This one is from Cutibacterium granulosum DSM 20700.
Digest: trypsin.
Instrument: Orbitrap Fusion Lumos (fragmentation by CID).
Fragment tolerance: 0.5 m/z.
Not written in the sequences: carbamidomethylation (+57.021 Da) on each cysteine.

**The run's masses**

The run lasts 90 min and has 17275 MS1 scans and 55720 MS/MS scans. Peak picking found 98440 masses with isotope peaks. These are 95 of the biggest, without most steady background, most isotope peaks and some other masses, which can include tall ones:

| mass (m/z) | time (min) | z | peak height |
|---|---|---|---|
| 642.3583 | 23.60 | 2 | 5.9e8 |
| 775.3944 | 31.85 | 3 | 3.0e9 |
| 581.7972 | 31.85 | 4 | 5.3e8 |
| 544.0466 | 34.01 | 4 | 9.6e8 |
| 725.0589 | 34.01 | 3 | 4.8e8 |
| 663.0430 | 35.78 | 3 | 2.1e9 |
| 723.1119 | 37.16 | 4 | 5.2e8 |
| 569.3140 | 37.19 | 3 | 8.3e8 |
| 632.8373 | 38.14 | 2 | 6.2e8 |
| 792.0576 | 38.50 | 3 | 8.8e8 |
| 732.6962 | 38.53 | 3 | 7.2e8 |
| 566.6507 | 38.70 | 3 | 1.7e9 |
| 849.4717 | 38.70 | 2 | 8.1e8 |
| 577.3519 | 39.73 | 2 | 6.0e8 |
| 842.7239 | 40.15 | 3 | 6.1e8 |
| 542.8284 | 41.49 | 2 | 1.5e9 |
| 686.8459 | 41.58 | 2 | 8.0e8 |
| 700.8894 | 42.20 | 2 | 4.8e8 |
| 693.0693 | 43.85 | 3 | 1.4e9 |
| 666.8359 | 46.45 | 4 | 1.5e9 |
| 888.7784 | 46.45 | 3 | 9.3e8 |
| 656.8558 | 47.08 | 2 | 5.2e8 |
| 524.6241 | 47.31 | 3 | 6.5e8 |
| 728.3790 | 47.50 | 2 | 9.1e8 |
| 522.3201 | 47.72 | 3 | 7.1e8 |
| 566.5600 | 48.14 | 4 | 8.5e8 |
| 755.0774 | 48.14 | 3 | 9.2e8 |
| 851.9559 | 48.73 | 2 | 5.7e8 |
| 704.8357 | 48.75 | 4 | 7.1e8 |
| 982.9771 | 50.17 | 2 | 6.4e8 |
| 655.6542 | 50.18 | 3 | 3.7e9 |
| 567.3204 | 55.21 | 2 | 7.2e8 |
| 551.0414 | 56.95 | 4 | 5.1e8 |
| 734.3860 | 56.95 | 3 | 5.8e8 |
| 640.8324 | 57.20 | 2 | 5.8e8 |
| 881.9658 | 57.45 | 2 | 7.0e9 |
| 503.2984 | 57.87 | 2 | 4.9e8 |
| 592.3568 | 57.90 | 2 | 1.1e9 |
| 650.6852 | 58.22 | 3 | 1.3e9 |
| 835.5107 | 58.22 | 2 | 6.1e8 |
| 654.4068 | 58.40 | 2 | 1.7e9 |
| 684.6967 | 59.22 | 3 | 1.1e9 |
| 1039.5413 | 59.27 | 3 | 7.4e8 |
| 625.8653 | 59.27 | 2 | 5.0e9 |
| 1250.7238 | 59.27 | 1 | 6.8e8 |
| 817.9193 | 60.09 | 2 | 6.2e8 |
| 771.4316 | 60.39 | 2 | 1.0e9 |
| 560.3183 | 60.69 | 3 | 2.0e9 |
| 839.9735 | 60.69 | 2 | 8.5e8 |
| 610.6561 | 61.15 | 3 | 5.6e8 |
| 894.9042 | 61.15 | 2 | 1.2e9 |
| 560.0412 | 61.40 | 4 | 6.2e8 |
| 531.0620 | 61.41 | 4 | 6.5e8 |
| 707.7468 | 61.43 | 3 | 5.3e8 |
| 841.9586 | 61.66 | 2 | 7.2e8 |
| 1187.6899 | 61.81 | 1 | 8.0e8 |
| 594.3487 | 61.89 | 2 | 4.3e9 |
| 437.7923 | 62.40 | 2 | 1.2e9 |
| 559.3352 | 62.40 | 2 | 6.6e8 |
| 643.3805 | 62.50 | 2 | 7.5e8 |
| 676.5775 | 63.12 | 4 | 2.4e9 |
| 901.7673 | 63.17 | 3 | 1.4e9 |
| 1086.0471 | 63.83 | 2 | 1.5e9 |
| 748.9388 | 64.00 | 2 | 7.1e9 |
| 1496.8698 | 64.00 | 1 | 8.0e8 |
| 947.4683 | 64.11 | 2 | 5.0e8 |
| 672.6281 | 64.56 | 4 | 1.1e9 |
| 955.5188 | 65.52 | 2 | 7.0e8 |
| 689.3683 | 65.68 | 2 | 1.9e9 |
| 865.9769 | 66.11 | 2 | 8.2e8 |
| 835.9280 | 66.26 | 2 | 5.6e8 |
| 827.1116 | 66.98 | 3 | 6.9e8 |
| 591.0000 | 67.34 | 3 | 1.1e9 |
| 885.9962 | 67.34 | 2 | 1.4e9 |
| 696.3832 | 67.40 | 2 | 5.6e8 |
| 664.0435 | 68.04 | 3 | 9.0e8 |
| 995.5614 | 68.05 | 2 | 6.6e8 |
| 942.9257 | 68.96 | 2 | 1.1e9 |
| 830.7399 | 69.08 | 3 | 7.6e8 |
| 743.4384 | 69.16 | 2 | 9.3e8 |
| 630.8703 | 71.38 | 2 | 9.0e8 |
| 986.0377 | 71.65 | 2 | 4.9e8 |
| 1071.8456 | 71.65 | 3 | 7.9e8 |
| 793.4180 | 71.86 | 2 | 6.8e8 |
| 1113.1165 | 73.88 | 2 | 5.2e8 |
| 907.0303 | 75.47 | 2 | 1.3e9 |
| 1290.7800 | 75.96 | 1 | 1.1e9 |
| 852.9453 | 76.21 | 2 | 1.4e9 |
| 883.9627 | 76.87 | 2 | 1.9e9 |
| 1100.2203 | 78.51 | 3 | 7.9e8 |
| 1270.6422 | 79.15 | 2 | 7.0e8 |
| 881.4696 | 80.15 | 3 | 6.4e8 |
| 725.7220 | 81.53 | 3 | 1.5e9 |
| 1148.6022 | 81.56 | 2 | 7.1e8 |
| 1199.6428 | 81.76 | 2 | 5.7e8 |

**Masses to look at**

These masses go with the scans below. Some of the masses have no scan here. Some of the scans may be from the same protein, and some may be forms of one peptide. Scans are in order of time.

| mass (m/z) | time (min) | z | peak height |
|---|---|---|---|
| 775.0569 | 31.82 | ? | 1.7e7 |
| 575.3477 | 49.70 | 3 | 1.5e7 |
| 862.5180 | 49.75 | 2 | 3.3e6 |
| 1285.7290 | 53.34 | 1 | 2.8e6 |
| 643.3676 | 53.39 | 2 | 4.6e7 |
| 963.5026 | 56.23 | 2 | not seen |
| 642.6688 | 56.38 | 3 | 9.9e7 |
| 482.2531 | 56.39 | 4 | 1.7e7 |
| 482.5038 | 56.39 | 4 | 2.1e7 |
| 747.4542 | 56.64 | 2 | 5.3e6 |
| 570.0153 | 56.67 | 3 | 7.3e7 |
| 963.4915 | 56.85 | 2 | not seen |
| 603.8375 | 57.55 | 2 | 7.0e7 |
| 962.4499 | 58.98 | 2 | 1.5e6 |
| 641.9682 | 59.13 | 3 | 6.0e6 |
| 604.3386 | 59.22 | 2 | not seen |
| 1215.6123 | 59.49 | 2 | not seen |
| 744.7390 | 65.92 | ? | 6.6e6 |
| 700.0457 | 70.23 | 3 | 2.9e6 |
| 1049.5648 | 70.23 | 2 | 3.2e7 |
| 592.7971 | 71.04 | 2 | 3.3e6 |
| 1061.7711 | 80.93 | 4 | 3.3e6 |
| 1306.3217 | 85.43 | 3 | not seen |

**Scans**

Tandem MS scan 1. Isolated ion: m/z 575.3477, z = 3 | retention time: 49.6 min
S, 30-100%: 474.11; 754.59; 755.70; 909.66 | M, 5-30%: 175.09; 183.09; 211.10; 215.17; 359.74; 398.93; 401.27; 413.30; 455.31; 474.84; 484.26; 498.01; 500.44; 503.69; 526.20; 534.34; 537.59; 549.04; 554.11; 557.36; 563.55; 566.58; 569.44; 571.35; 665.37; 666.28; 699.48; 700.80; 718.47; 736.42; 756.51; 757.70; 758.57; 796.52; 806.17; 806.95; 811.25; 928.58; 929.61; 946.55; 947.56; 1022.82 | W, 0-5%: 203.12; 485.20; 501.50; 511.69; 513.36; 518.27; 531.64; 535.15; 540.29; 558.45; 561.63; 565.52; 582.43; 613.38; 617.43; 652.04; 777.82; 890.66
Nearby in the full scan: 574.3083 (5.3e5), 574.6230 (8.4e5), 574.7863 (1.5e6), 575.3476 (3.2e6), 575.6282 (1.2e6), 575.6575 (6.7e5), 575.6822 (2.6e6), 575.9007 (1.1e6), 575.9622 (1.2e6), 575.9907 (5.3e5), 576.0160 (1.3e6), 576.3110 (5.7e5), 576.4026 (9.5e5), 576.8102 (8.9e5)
Assigned peaks:
* 175.09 = y_1
* 215.17 = b_2
* 359.74 = b_6^2
* 398.93 = y_7^2
* 401.27 = y_3
* 455.31 = y_8^2
* 500.44 = y_4
* 501.50 = y_4+i
* 513.36 = b_9^2
* 534.34 = a_5
* 569.44 = parent-H2O^3
* 571.35 = y_5
* 699.48 = y_6
* 718.47 = b_6
* 755.70 = y_13^2
* 796.52 = y_7
* 806.17 = y_14^2
* 909.66 = y_8
* 928.58 = b_8
* 929.61 = b_8+i
Suggested sequence: LTSM[Oxidation]LRPLPQAVLLR
Posterior probability: 0.99

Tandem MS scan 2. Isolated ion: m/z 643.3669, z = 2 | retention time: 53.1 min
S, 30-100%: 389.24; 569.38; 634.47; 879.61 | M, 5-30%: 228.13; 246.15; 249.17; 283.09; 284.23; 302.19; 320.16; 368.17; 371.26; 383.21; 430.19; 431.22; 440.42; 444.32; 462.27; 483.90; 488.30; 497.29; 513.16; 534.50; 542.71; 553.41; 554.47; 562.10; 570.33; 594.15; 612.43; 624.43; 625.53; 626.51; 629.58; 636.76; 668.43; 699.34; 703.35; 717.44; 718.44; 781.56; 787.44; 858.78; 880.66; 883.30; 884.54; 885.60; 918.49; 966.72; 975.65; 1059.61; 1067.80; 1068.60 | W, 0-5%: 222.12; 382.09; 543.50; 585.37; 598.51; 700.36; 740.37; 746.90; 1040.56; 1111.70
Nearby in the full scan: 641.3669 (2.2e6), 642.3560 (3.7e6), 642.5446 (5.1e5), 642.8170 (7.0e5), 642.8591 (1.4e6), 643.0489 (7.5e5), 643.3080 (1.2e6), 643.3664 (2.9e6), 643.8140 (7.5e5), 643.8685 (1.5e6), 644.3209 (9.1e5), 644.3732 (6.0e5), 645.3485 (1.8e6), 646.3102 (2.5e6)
Assigned peaks:
* 228.13 = y_2-H2O
* 246.15 = y_2
* 302.19 = b_3-H2O
* 320.16 = b_3
* 389.24 = b_4-H2O
* 440.42 = y_8^2
* 483.90 = y_9^2
* 534.50 = y_10^2
* 569.38 = y_5
* 570.33 = y_5+i
* 634.47 = parent-H2O^2
* 668.43 = y_6
* 699.34 = b_7-H2O
* 717.44 = b_7
* 718.44 = b_7+i
* 879.61 = y_8
* 880.66 = y_8+i
* 966.72 = y_9
* 1040.56 = b_10
* 1067.80 = y_10
* 1068.60 = y_10+i
* 1111.70 = b_11
Suggested sequence: AFTSPNVPLLAR
Posterior probability: 0.99

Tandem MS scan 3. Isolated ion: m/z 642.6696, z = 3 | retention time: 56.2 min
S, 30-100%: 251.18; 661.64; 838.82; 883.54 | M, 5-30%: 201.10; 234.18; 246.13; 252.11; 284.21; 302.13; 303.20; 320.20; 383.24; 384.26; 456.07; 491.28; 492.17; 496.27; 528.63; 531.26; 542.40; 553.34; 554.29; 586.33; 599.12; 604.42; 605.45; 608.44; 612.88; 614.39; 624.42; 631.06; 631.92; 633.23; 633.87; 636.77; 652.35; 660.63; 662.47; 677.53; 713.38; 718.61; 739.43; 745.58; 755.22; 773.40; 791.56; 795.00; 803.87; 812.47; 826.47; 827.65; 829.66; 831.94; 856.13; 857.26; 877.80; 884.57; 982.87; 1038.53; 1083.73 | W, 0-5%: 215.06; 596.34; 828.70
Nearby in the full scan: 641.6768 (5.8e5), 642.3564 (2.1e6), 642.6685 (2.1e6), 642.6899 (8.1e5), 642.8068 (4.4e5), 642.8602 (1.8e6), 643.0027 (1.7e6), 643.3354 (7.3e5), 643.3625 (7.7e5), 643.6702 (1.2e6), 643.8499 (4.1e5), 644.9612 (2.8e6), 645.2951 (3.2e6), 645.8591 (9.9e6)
Assigned peaks:
* 246.13 = y_2
* 251.18 = b_2
* 303.20 = y_3
* 320.20 = b_3-H2O
* 456.07 = y_8^2
* 531.26 = y_5
* 636.77 = parent-H2O^3
* 660.63 = y_11^2
* 745.58 = y_13^2
* 773.40 = y_7
* 795.00 = y_14^2
* 812.47 = b_14^2
* 829.66 = y_15-H2O^2
* 831.94 = b_15-H2O^2
* 838.82 = y_15^2
* 883.54 = b_8-H2O
* 884.57 = b_8-H2O+i
Suggested sequence: LHSVAVFFDHELLDGAR
Posterior probability: 0.99

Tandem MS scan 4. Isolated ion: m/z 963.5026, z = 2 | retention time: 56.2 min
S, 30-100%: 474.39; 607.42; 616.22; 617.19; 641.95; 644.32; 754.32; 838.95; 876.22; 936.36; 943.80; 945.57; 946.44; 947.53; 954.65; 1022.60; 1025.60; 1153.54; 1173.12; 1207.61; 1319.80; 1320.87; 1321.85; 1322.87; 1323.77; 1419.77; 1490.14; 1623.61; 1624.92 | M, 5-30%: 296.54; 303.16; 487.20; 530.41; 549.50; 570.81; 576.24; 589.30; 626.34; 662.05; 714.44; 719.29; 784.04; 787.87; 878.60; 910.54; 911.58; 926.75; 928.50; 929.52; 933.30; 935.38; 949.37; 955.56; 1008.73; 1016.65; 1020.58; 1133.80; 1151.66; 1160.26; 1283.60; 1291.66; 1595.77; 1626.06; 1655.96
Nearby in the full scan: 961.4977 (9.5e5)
Assigned peaks:
* 303.16 = y_3
* 589.30 = b_6-H2O
* 607.42 = b_6
* 626.34 = y_6-H2O
* 641.95 = b_11^2
* 644.32 = y_6
* 754.32 = b_7
* 910.54 = y_8
* 954.65 = parent-H2O^2
* 1016.65 = b_9
* 1025.60 = y_9
* 1153.54 = b_10
* 1319.80 = y_11
Suggested sequence: LHSVAVFFDHELLDGAR
Posterior probability: 0.99

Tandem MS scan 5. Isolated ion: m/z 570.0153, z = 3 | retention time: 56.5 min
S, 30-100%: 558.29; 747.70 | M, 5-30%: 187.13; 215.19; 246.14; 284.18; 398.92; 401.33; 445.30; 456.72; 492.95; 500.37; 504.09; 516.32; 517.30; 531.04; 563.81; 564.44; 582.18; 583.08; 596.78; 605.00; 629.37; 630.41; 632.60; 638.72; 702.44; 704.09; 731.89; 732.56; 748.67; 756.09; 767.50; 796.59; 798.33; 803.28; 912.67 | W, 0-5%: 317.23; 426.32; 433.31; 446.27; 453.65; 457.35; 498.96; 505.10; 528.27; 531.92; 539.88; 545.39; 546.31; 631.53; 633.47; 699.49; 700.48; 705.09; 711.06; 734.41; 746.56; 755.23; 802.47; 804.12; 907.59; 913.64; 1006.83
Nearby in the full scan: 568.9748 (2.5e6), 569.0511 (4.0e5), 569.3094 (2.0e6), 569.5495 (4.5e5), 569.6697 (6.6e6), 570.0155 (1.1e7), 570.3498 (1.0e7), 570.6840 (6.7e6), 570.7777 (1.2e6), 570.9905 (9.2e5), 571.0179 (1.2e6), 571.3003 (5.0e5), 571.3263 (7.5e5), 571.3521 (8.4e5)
Relative to scan 1, the neutral mass is about 16.00 Da lighter. The peaks in common include that scan's b_2, y_3, y_4, y_6, y_7 and y_7^2. Shifted by that mass, divided by the ion's charge: scan 1's b_6 to 702.44, b_8 to 912.67, y_13^2 to 747.70, y_14^2 to 798.33.
Assigned peaks:
* 187.13 = a_2
* 215.19 = b_2
* 284.18 = b_3-H2O
* 398.92 = y_7^2
* 401.33 = y_3
* 433.31 = b_4
* 500.37 = y_4
* 504.09 = y_9^2
* 546.31 = b_5
* 582.18 = y_10^2
* 605.00 = b_11^2
* 638.72 = y_11^2
* 699.49 = y_6
* 702.44 = b_6
* 704.09 = y_12^2
* 711.06 = b_13^2
* 747.70 = y_13^2
* 767.50 = b_14^2
* 796.59 = y_7
* 798.33 = y_14^2
* 912.67 = b_8
* 913.64 = b_8+i
Suggested sequence: LTSMLRPLPQAVLLR
Posterior probability: 0.99

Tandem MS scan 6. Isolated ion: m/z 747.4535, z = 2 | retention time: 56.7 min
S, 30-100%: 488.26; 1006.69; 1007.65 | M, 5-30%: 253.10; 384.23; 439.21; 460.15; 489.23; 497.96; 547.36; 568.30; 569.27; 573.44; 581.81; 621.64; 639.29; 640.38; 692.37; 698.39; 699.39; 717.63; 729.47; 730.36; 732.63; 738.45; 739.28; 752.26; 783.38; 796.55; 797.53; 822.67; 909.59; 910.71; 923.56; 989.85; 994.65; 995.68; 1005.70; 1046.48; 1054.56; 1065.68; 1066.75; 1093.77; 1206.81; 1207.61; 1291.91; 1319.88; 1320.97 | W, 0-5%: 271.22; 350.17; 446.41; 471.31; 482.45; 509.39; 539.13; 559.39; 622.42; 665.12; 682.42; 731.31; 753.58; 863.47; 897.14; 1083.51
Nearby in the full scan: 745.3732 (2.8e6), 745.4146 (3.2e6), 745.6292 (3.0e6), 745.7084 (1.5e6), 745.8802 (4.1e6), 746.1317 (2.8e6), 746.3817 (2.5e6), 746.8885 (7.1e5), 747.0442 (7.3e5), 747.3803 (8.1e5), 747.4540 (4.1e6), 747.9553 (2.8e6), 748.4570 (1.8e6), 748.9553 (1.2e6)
Relative to scan 5, this peptide measures about 214.13 Da lighter. The two peak together, so the shorter may have broken off the longer in the ion source. Recurring here: that scan's y_7 and y_10^2. Moved by the same mass, divided by the ion's charge: that scan's b_6 to 488.26 (b_4 here), b_8 to 698.39 (b_6 here), b_11^2 to 497.96 (b_9^2 here).
Assigned peaks:
* 271.22 = y_2-NH3
* 384.23 = y_3-NH3
* 471.31 = b_4-NH3
* 482.45 = y_4-H2O
* 488.26 = b_4
* 489.23 = b_4+i
* 497.96 = b_9^2
* 568.30 = b_5-NH3
* 569.27 = b_5-NH3+i
* 581.81 = y_10^2
* 682.42 = y_6-NH3
* 698.39 = b_6
* 738.45 = parent-H2O^2
* 796.55 = y_7
* 797.53 = y_7+i
* 909.59 = y_8
* 923.56 = b_8
* 994.65 = b_9
* 995.68 = b_9+i
* 1006.69 = y_9
* 1007.65 = y_9+i
* 1065.68 = a_10
* 1093.77 = b_10
* 1206.81 = b_11
* 1291.91 = a_12
* 1319.88 = b_12
* 1320.97 = b_12+i
Suggested sequence: SMLRPLPQAVLLR
Posterior probability: 0.99

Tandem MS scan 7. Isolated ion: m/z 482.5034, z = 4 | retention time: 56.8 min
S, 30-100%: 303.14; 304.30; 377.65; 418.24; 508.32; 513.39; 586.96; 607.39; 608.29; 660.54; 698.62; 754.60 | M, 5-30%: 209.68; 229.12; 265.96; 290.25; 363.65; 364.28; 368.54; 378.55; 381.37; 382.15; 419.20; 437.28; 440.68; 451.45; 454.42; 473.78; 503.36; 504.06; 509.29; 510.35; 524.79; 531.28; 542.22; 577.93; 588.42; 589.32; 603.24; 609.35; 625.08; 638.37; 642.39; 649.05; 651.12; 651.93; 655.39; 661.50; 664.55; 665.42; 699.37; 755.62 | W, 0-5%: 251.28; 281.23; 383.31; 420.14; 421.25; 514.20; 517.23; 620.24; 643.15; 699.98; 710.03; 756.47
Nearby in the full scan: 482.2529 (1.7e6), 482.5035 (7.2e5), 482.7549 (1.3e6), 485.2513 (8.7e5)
Assigned peaks:
* 209.68 = y_4^2
* 229.12 = y_2-NH3
* 251.28 = b_2
* 303.14 = y_3
* 304.30 = b_6^2 or y_8^3
* 377.65 = b_7^2
* 418.24 = y_4
* 419.20 = y_4+i
* 437.28 = b_4
* 440.68 = y_11^3
* 451.45 = b_8^2
* 473.78 = y_12^3
* 508.32 = b_5
* 509.29 = b_5+i
* 513.39 = y_9^2
* 531.28 = y_5
* 542.22 = b_14^3
* 586.96 = y_10^2
* 589.32 = b_6-H2O
* 607.39 = b_6
* 608.29 = b_6+i
* 660.54 = y_11^2
* 698.62 = b_12^2
* 710.03 = y_12^2
* 754.60 = b_7 or b_13^2
Suggested sequence: LHSVAVFFDHELLDGAR as its M+1 isotope
Posterior probability: 0.99

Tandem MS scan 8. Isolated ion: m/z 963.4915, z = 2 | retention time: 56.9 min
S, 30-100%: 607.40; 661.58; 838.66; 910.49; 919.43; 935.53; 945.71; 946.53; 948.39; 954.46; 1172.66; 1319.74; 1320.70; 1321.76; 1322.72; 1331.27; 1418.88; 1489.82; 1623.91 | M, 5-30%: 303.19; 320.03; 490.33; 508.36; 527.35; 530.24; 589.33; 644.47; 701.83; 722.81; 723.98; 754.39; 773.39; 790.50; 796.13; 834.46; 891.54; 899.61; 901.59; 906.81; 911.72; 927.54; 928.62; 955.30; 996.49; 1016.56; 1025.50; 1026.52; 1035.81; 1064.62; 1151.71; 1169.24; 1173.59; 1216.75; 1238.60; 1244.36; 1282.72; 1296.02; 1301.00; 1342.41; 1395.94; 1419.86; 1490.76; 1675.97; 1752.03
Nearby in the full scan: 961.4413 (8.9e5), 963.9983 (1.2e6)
The same neutral mass as scan 3, in a different charge state. Shared peaks include that scan's y_3, y_7 and y_15^2.
Assigned peaks:
* 303.19 = y_3
* 490.33 = b_5-H2O
* 508.36 = b_5
* 589.33 = b_6-H2O
* 607.40 = b_6
* 644.47 = y_6
* 754.39 = b_7
* 773.39 = y_7
* 838.66 = y_15^2
* 901.59 = b_8
* 910.49 = y_8
* 954.46 = parent-H2O^2
* 1016.56 = b_9
* 1025.50 = y_9
* 1026.52 = y_9+i
* 1172.66 = y_10
* 1173.59 = y_10+i
* 1282.72 = b_11
* 1319.74 = y_11
* 1320.70 = y_11+i
* 1395.94 = b_12
* 1418.88 = y_12
* 1419.86 = y_12+i
* 1489.82 = y_13
* 1490.76 = y_13+i
* 1623.91 = b_14
* 1675.97 = y_15
* 1752.03 = b_16
Suggested sequence: LHSVAVFFDHELLDGAR
Posterior probability: 0.90

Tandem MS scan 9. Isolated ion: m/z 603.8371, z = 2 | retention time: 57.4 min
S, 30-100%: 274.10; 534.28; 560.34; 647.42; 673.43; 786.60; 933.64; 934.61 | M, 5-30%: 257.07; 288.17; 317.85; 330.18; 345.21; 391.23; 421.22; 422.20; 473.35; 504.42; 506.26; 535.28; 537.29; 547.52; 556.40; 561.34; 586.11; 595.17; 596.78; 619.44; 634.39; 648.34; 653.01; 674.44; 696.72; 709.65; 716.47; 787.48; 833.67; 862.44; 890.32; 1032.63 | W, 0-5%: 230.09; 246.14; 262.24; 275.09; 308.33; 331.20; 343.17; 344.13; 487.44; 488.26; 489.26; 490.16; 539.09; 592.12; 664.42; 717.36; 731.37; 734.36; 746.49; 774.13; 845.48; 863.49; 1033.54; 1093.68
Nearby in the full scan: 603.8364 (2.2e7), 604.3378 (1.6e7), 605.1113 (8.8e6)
Assigned peaks:
* 246.14 = a_2
* 274.10 = b_2
* 288.17 = y_2
* 345.21 = y_3
* 421.22 = b_3
* 422.20 = b_3+i
* 473.35 = y_4
* 506.26 = a_4
* 534.28 = b_4
* 535.28 = b_4+i
* 547.52 = y_9^2
* 560.34 = y_5
* 561.34 = y_5+i
* 595.17 = parent-H2O^2
* 619.44 = a_5
* 647.42 = b_5
* 648.34 = b_5+i
* 673.43 = y_6
* 674.44 = y_6+i
* 716.47 = b_6-H2O
* 717.36 = b_6-H2O+i
* 734.36 = b_6
* 786.60 = y_7
* 787.48 = y_7+i
* 845.48 = b_7-NH3
* 862.44 = b_7
* 863.49 = b_7+i
* 933.64 = y_8
* 934.61 = y_8+i
* 1032.63 = b_9
* 1033.54 = b_9+i
* 1093.68 = y_9
Suggested sequence: ICFLISQGLR
Posterior probability: 0.99

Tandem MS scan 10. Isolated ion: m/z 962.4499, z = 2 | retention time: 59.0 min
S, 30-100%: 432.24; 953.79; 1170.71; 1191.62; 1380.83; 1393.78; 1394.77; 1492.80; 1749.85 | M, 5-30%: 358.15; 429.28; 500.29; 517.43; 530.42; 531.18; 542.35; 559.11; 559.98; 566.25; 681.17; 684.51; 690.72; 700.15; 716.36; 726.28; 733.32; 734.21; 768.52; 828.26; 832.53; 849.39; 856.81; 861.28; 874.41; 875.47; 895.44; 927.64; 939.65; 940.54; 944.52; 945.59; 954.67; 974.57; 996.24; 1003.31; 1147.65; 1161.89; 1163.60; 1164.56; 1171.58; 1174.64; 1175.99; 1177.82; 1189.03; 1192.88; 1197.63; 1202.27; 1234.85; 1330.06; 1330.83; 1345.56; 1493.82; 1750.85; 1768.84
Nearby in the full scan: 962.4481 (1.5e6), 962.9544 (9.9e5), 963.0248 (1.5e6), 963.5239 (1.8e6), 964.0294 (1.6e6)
Assigned peaks:
* 432.24 = b_3
* 531.18 = b_4
* 716.36 = y_7-NH3
* 733.32 = y_7
* 734.21 = y_7+i
* 832.53 = y_8
* 874.41 = b_7
* 944.52 = b_8-NH3
* 945.59 = b_8-NH3+i
* 953.79 = parent-H2O^2
* 1163.60 = a_10
* 1174.64 = b_10-NH3
* 1191.62 = b_10
* 1197.63 = y_11
* 1345.56 = b_12
* 1393.78 = y_13
* 1394.77 = y_13+i
* 1492.80 = y_14
* 1493.82 = y_14+i
* 1749.85 = b_16
Suggested sequence: RCDVPVFSMVPGMGTDR
Posterior probability: 0.99

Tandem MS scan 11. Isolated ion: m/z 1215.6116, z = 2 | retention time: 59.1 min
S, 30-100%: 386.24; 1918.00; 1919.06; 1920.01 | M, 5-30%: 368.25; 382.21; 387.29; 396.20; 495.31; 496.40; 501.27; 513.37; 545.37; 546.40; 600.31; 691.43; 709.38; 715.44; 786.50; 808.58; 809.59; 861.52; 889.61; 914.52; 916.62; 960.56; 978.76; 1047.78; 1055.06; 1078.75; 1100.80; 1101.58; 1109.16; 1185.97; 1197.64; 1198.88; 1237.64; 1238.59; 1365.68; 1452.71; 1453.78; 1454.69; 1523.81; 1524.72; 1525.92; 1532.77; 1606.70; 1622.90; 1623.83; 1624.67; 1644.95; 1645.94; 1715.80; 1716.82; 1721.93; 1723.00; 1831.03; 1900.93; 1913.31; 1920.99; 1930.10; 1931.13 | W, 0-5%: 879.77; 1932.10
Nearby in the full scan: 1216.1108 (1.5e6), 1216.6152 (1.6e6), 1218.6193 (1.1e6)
Assigned peaks:
* 368.25 = y_3-H2O
* 386.24 = y_3
* 387.29 = y_3+i
* 396.20 = b_5-H2O
* 495.31 = b_6-H2O
* 501.27 = y_4
* 513.37 = b_6
* 600.31 = y_5
* 691.43 = b_8-H2O
* 709.38 = b_8
* 715.44 = y_6
* 786.50 = y_7
* 808.58 = b_9
* 861.52 = y_15^2
* 879.77 = a_10
* 889.61 = b_10-H2O
* 914.52 = y_8
* 960.56 = b_11-H2O
* 978.76 = b_11
* 1047.78 = b_12-H2O
* 1237.64 = y_10
* 1238.59 = y_10+i
* 1365.68 = y_11
* 1452.71 = y_12
* 1453.78 = y_12+i
* 1523.81 = y_13
* 1524.72 = y_13+i
* 1622.90 = y_14
* 1644.95 = b_16
* 1645.94 = b_16+i
* 1721.93 = y_15
* 1831.03 = b_18
* 1900.93 = y_17-NH3
* 1918.00 = y_17
* 1930.10 = b_19
Suggested sequence: TIAAGVPVVVASQCYQADVDPNR
Posterior probability: 0.99

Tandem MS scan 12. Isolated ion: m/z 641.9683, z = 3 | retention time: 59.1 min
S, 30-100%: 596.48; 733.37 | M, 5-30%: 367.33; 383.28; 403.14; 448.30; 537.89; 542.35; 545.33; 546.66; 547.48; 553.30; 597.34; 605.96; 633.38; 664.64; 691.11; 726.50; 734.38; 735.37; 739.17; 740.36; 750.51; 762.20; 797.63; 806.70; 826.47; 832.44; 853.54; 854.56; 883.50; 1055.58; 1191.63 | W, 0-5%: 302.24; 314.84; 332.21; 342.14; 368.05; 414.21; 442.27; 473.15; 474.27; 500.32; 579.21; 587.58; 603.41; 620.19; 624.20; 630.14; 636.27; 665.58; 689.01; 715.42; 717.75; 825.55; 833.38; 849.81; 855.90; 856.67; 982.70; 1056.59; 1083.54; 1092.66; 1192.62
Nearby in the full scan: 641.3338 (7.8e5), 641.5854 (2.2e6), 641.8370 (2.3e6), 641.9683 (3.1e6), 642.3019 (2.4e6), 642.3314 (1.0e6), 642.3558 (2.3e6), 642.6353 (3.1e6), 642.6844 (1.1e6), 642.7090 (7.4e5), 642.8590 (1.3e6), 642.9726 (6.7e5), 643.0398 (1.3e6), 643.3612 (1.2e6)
The same neutral mass as scan 10, in a different charge state and at about the same time. Shared peaks include scan 10's b_10, y_7 and y_8.
Assigned peaks:
* 367.33 = y_7^2
* 414.21 = b_3-H2O
* 448.30 = y_4
* 537.89 = b_9-H2O^2
* 579.21 = y_5
* 596.48 = b_10^2
* 664.64 = b_12-H2O^2
* 715.42 = y_7-H2O
* 733.37 = y_7
* 734.38 = y_7+i
* 832.44 = y_8
* 833.38 = y_8+i
* 1092.66 = b_9
* 1191.63 = b_10
* 1192.62 = b_10+i
Suggested sequence: RCDVPVFSMVPGMGTDR
Posterior probability: 0.90

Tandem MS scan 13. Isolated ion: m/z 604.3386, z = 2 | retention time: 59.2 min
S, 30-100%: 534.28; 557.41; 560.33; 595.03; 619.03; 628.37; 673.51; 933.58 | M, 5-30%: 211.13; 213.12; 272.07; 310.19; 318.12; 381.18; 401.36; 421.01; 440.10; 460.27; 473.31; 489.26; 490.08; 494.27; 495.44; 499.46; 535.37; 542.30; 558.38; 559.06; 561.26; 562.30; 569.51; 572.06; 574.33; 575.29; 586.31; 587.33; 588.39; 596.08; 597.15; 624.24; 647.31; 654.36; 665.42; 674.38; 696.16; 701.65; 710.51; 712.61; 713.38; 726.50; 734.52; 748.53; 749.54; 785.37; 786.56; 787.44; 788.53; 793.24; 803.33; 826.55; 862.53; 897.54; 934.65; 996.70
Assigned peaks:
* 473.31 = y_4
* 534.28 = b_4
* 535.37 = b_4+i
* 542.30 = y_5-H2O
* 560.33 = y_5
* 595.03 = parent-H2O^2
* 647.31 = b_5
* 673.51 = y_6
* 674.38 = y_6+i
* 862.53 = b_7
* 933.58 = y_8
* 934.65 = y_8+i
Suggested sequence: ICFLISQGLR as its M+1 isotope
Posterior probability: 0.99

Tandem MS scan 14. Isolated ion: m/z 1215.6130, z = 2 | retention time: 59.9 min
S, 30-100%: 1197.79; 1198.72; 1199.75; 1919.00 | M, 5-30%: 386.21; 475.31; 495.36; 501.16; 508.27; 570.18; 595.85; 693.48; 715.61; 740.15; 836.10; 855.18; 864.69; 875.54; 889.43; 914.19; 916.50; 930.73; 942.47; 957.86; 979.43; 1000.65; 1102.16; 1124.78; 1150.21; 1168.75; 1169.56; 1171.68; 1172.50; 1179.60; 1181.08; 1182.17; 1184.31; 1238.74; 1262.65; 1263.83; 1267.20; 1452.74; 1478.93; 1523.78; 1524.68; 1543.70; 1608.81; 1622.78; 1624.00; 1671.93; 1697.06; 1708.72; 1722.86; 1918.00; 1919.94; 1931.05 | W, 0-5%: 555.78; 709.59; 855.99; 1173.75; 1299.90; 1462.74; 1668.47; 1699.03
Same precursor as scan 11. Recurring here: that scan's b_8, y_3, y_4, y_6, y_12, y_13, y_14 and y_17.
Assigned peaks:
* 386.21 = y_3
* 495.36 = b_6-H2O
* 501.16 = y_4
* 709.59 = b_8
* 715.61 = y_6
* 889.43 = b_10-H2O
* 1452.74 = y_12
* 1523.78 = y_13
* 1524.68 = y_13+i
* 1622.78 = y_14
* 1699.03 = b_17-NH3
* 1918.00 = y_17
Suggested sequence: TIAAGVPVVVASQCYQADVDPNR
Posterior probability: 0.90

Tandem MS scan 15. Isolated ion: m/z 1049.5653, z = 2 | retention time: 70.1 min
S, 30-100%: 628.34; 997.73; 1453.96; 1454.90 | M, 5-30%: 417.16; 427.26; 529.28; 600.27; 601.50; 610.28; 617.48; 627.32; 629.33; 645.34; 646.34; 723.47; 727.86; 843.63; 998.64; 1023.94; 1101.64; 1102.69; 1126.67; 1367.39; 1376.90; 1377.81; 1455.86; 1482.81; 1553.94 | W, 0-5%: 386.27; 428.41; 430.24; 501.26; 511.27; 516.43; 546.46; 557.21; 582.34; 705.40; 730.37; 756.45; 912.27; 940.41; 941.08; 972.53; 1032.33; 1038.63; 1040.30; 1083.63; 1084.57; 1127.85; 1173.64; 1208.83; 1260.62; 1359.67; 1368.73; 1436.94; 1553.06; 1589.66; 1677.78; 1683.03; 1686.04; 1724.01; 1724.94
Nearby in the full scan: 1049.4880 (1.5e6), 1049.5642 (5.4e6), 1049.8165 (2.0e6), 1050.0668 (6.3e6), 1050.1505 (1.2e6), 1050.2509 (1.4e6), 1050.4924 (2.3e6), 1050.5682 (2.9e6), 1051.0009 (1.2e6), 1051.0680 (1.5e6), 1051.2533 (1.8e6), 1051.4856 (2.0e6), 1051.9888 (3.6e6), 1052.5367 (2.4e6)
Assigned peaks:
* 417.16 = y_3
* 516.43 = y_4
* 529.28 = b_6-NH3
* 546.46 = b_6
* 617.48 = y_5
* 627.32 = b_7-H2O
* 628.34 = b_7-NH3 or y_11^2
* 645.34 = b_7
* 646.34 = b_7+i
* 727.86 = y_13^2
* 730.37 = y_6
* 912.27 = y_17^2
* 972.53 = b_10
* 997.73 = y_9
* 998.64 = y_9+i
* 1083.63 = b_11-H2O
* 1084.57 = b_11-NH3
* 1101.64 = b_11
* 1102.69 = b_11+i
* 1126.67 = y_10
* 1127.85 = y_10+i
* 1368.73 = b_14
* 1436.94 = y_13-NH3
* 1453.96 = y_13
* 1454.90 = y_13+i
* 1553.06 = y_14
* 1553.94 = y_14+i
* 1724.01 = y_16
* 1724.94 = y_16+i
Suggested sequence: AFGVGNVPTEEPGLITVLER
Posterior probability: 0.99

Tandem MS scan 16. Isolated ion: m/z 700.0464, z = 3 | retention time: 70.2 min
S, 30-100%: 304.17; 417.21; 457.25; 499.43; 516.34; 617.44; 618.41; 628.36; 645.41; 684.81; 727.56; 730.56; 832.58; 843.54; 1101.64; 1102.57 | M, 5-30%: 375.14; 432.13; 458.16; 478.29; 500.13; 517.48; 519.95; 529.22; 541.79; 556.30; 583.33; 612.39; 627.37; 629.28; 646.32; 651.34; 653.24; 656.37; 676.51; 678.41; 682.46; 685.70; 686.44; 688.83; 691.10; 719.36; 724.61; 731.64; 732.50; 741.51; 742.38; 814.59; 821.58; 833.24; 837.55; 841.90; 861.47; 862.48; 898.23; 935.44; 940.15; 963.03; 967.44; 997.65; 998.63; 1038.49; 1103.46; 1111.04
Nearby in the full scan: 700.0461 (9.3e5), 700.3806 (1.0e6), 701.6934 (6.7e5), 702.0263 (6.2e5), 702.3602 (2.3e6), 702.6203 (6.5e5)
Same neutral mass as scan 15, in a different charge state and at about the same time. Shared peaks include scan 15's b_7, b_11, y_3, y_4, y_5, y_6, y_9 and y_13^2.
Assigned peaks:
* 304.17 = y_2
* 417.21 = y_3
* 432.13 = b_5
* 516.34 = y_4
* 517.48 = y_4+i
* 617.44 = y_5
* 618.41 = y_5+i
* 627.37 = b_7-H2O
* 628.36 = y_11^2 or b_13^2
* 645.41 = b_7
* 646.32 = b_7+i
* 684.81 = b_14^2
* 727.56 = y_13^2
* 730.56 = y_6
* 731.64 = y_6+i
* 741.51 = b_15^2
* 832.58 = b_17-H2O^2
* 843.54 = y_7
* 862.48 = y_16^2
* 898.23 = b_18^2
* 997.65 = y_9
* 998.63 = y_9+i
* 1101.64 = b_11
* 1102.57 = b_11+i
Suggested sequence: AFGVGNVPTEEPGLITVLER
Posterior probability: 0.99

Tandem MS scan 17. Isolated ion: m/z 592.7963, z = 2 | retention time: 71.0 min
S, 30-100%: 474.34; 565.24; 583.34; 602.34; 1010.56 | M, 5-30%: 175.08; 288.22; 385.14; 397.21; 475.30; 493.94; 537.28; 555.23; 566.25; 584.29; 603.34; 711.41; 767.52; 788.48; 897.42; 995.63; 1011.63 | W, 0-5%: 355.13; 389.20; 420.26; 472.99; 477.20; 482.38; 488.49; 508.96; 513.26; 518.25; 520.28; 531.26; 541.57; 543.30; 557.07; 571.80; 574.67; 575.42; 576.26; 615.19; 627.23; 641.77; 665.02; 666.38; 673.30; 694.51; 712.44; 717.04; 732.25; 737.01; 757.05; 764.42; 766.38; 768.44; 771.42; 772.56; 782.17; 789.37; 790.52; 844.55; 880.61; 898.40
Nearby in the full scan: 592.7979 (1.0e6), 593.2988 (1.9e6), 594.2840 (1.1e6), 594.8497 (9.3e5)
Assigned peaks:
* 175.08 = y_1
* 288.22 = y_2
* 397.21 = b_4
* 474.34 = y_3
* 475.30 = y_3+i
* 493.94 = y_7^2
* 537.28 = y_8^2
* 565.24 = b_5-H2O
* 583.34 = b_5
* 584.29 = b_5+i
* 602.34 = y_4
* 603.34 = y_4+i
* 711.41 = b_6
* 712.44 = b_6+i
* 788.48 = y_5
* 789.37 = y_5+i
* 897.42 = b_7
* 898.40 = b_7+i
* 1010.56 = b_8
* 1011.63 = b_8+i
Suggested sequence: [Gln->pyro-Glu]-QSPTWQWLR
Posterior probability: 0.99

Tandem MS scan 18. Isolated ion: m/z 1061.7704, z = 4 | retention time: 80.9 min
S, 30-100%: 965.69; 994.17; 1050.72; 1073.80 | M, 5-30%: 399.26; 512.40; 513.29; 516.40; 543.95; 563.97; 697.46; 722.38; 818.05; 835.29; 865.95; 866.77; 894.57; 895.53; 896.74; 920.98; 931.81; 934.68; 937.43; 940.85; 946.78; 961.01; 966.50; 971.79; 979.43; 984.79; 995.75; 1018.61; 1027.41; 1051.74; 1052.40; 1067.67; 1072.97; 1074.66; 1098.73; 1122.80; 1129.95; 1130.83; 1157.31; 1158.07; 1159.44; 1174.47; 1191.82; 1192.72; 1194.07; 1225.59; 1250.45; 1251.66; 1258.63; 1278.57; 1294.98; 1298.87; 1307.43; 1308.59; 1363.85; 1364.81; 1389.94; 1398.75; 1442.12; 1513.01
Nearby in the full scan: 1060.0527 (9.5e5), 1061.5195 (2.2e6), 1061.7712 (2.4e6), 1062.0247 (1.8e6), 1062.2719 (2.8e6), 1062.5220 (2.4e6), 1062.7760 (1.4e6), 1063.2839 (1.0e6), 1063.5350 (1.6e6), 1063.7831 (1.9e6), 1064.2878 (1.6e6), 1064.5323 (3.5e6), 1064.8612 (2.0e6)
Assigned peaks: none
Suggested sequence: none found

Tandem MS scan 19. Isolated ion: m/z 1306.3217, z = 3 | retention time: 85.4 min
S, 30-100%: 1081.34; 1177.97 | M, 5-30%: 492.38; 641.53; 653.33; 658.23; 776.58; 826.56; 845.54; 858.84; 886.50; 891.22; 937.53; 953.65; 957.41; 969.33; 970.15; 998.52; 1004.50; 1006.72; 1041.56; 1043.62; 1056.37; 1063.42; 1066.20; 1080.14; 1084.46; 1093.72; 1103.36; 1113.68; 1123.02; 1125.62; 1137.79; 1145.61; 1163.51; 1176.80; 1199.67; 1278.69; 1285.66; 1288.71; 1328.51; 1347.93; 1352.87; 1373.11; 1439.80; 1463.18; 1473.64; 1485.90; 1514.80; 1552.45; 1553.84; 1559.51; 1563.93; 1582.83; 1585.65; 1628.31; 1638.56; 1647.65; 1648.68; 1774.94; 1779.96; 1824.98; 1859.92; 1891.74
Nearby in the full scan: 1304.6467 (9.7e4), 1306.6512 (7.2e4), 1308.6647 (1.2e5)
Assigned peaks: none
Suggested sequence: unidentified

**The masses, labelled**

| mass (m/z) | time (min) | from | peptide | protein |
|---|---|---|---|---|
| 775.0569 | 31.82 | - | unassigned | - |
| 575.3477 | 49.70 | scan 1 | LTSM[Oxidation]LRPLPQAVLLR | asparaginase (U1FAM5) |
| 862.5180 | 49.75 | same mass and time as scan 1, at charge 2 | LTSM[Oxidation]LRPLPQAVLLR | asparaginase (U1FAM5) |
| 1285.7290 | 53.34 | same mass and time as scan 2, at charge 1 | AFTSPNVPLLAR | asparaginase (U1FAM5) |
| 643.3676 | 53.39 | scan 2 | AFTSPNVPLLAR | asparaginase (U1FAM5) |
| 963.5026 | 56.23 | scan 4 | LHSVAVFFDHELLDGAR | asparaginase (U1FAM5) |
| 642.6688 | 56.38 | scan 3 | LHSVAVFFDHELLDGAR | asparaginase (U1FAM5) |
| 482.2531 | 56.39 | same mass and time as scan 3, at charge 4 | LHSVAVFFDHELLDGAR | asparaginase (U1FAM5) |
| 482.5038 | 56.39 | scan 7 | LHSVAVFFDHELLDGAR as its M+1 isotope | asparaginase (U1FAM5) |
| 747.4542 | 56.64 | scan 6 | SMLRPLPQAVLLR | asparaginase (U1FAM5) |
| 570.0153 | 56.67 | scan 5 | LTSMLRPLPQAVLLR | asparaginase (U1FAM5) |
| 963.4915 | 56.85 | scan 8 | LHSVAVFFDHELLDGAR | asparaginase (U1FAM5) |
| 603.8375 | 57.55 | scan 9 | ICFLISQGLR | asparaginase (U1FAM5) |
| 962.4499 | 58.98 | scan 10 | RCDVPVFSMVPGMGTDR | asparaginase (U1FAM5) |
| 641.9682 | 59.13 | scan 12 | RCDVPVFSMVPGMGTDR | asparaginase (U1FAM5) |
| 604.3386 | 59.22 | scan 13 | ICFLISQGLR as its M+1 isotope | asparaginase (U1FAM5) |
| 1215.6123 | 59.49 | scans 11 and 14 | TIAAGVPVVVASQCYQADVDPNR | asparaginase (U1FAM5) |
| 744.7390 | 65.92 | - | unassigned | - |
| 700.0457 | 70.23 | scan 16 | AFGVGNVPTEEPGLITVLER | asparaginase (U1FAM5) |
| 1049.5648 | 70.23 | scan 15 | AFGVGNVPTEEPGLITVLER | asparaginase (U1FAM5) |
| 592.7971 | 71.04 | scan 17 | [Gln->pyro-Glu]-QSPTWQWLR | asparaginase (U1FAM5) |
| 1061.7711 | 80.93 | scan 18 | unassigned | - |
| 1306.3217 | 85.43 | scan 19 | unassigned | - |

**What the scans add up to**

- Scans 1, 2, 3, 4, 5, 6, 7, 8, 9, 10, 11, 12, 13, 14, 15, 16 and 17: 9 peptides of asparaginase (H641_05635, U1FAM5). These scans cover residues 138-154, 165-185, 206-280 and 307-316 of its 334 residues.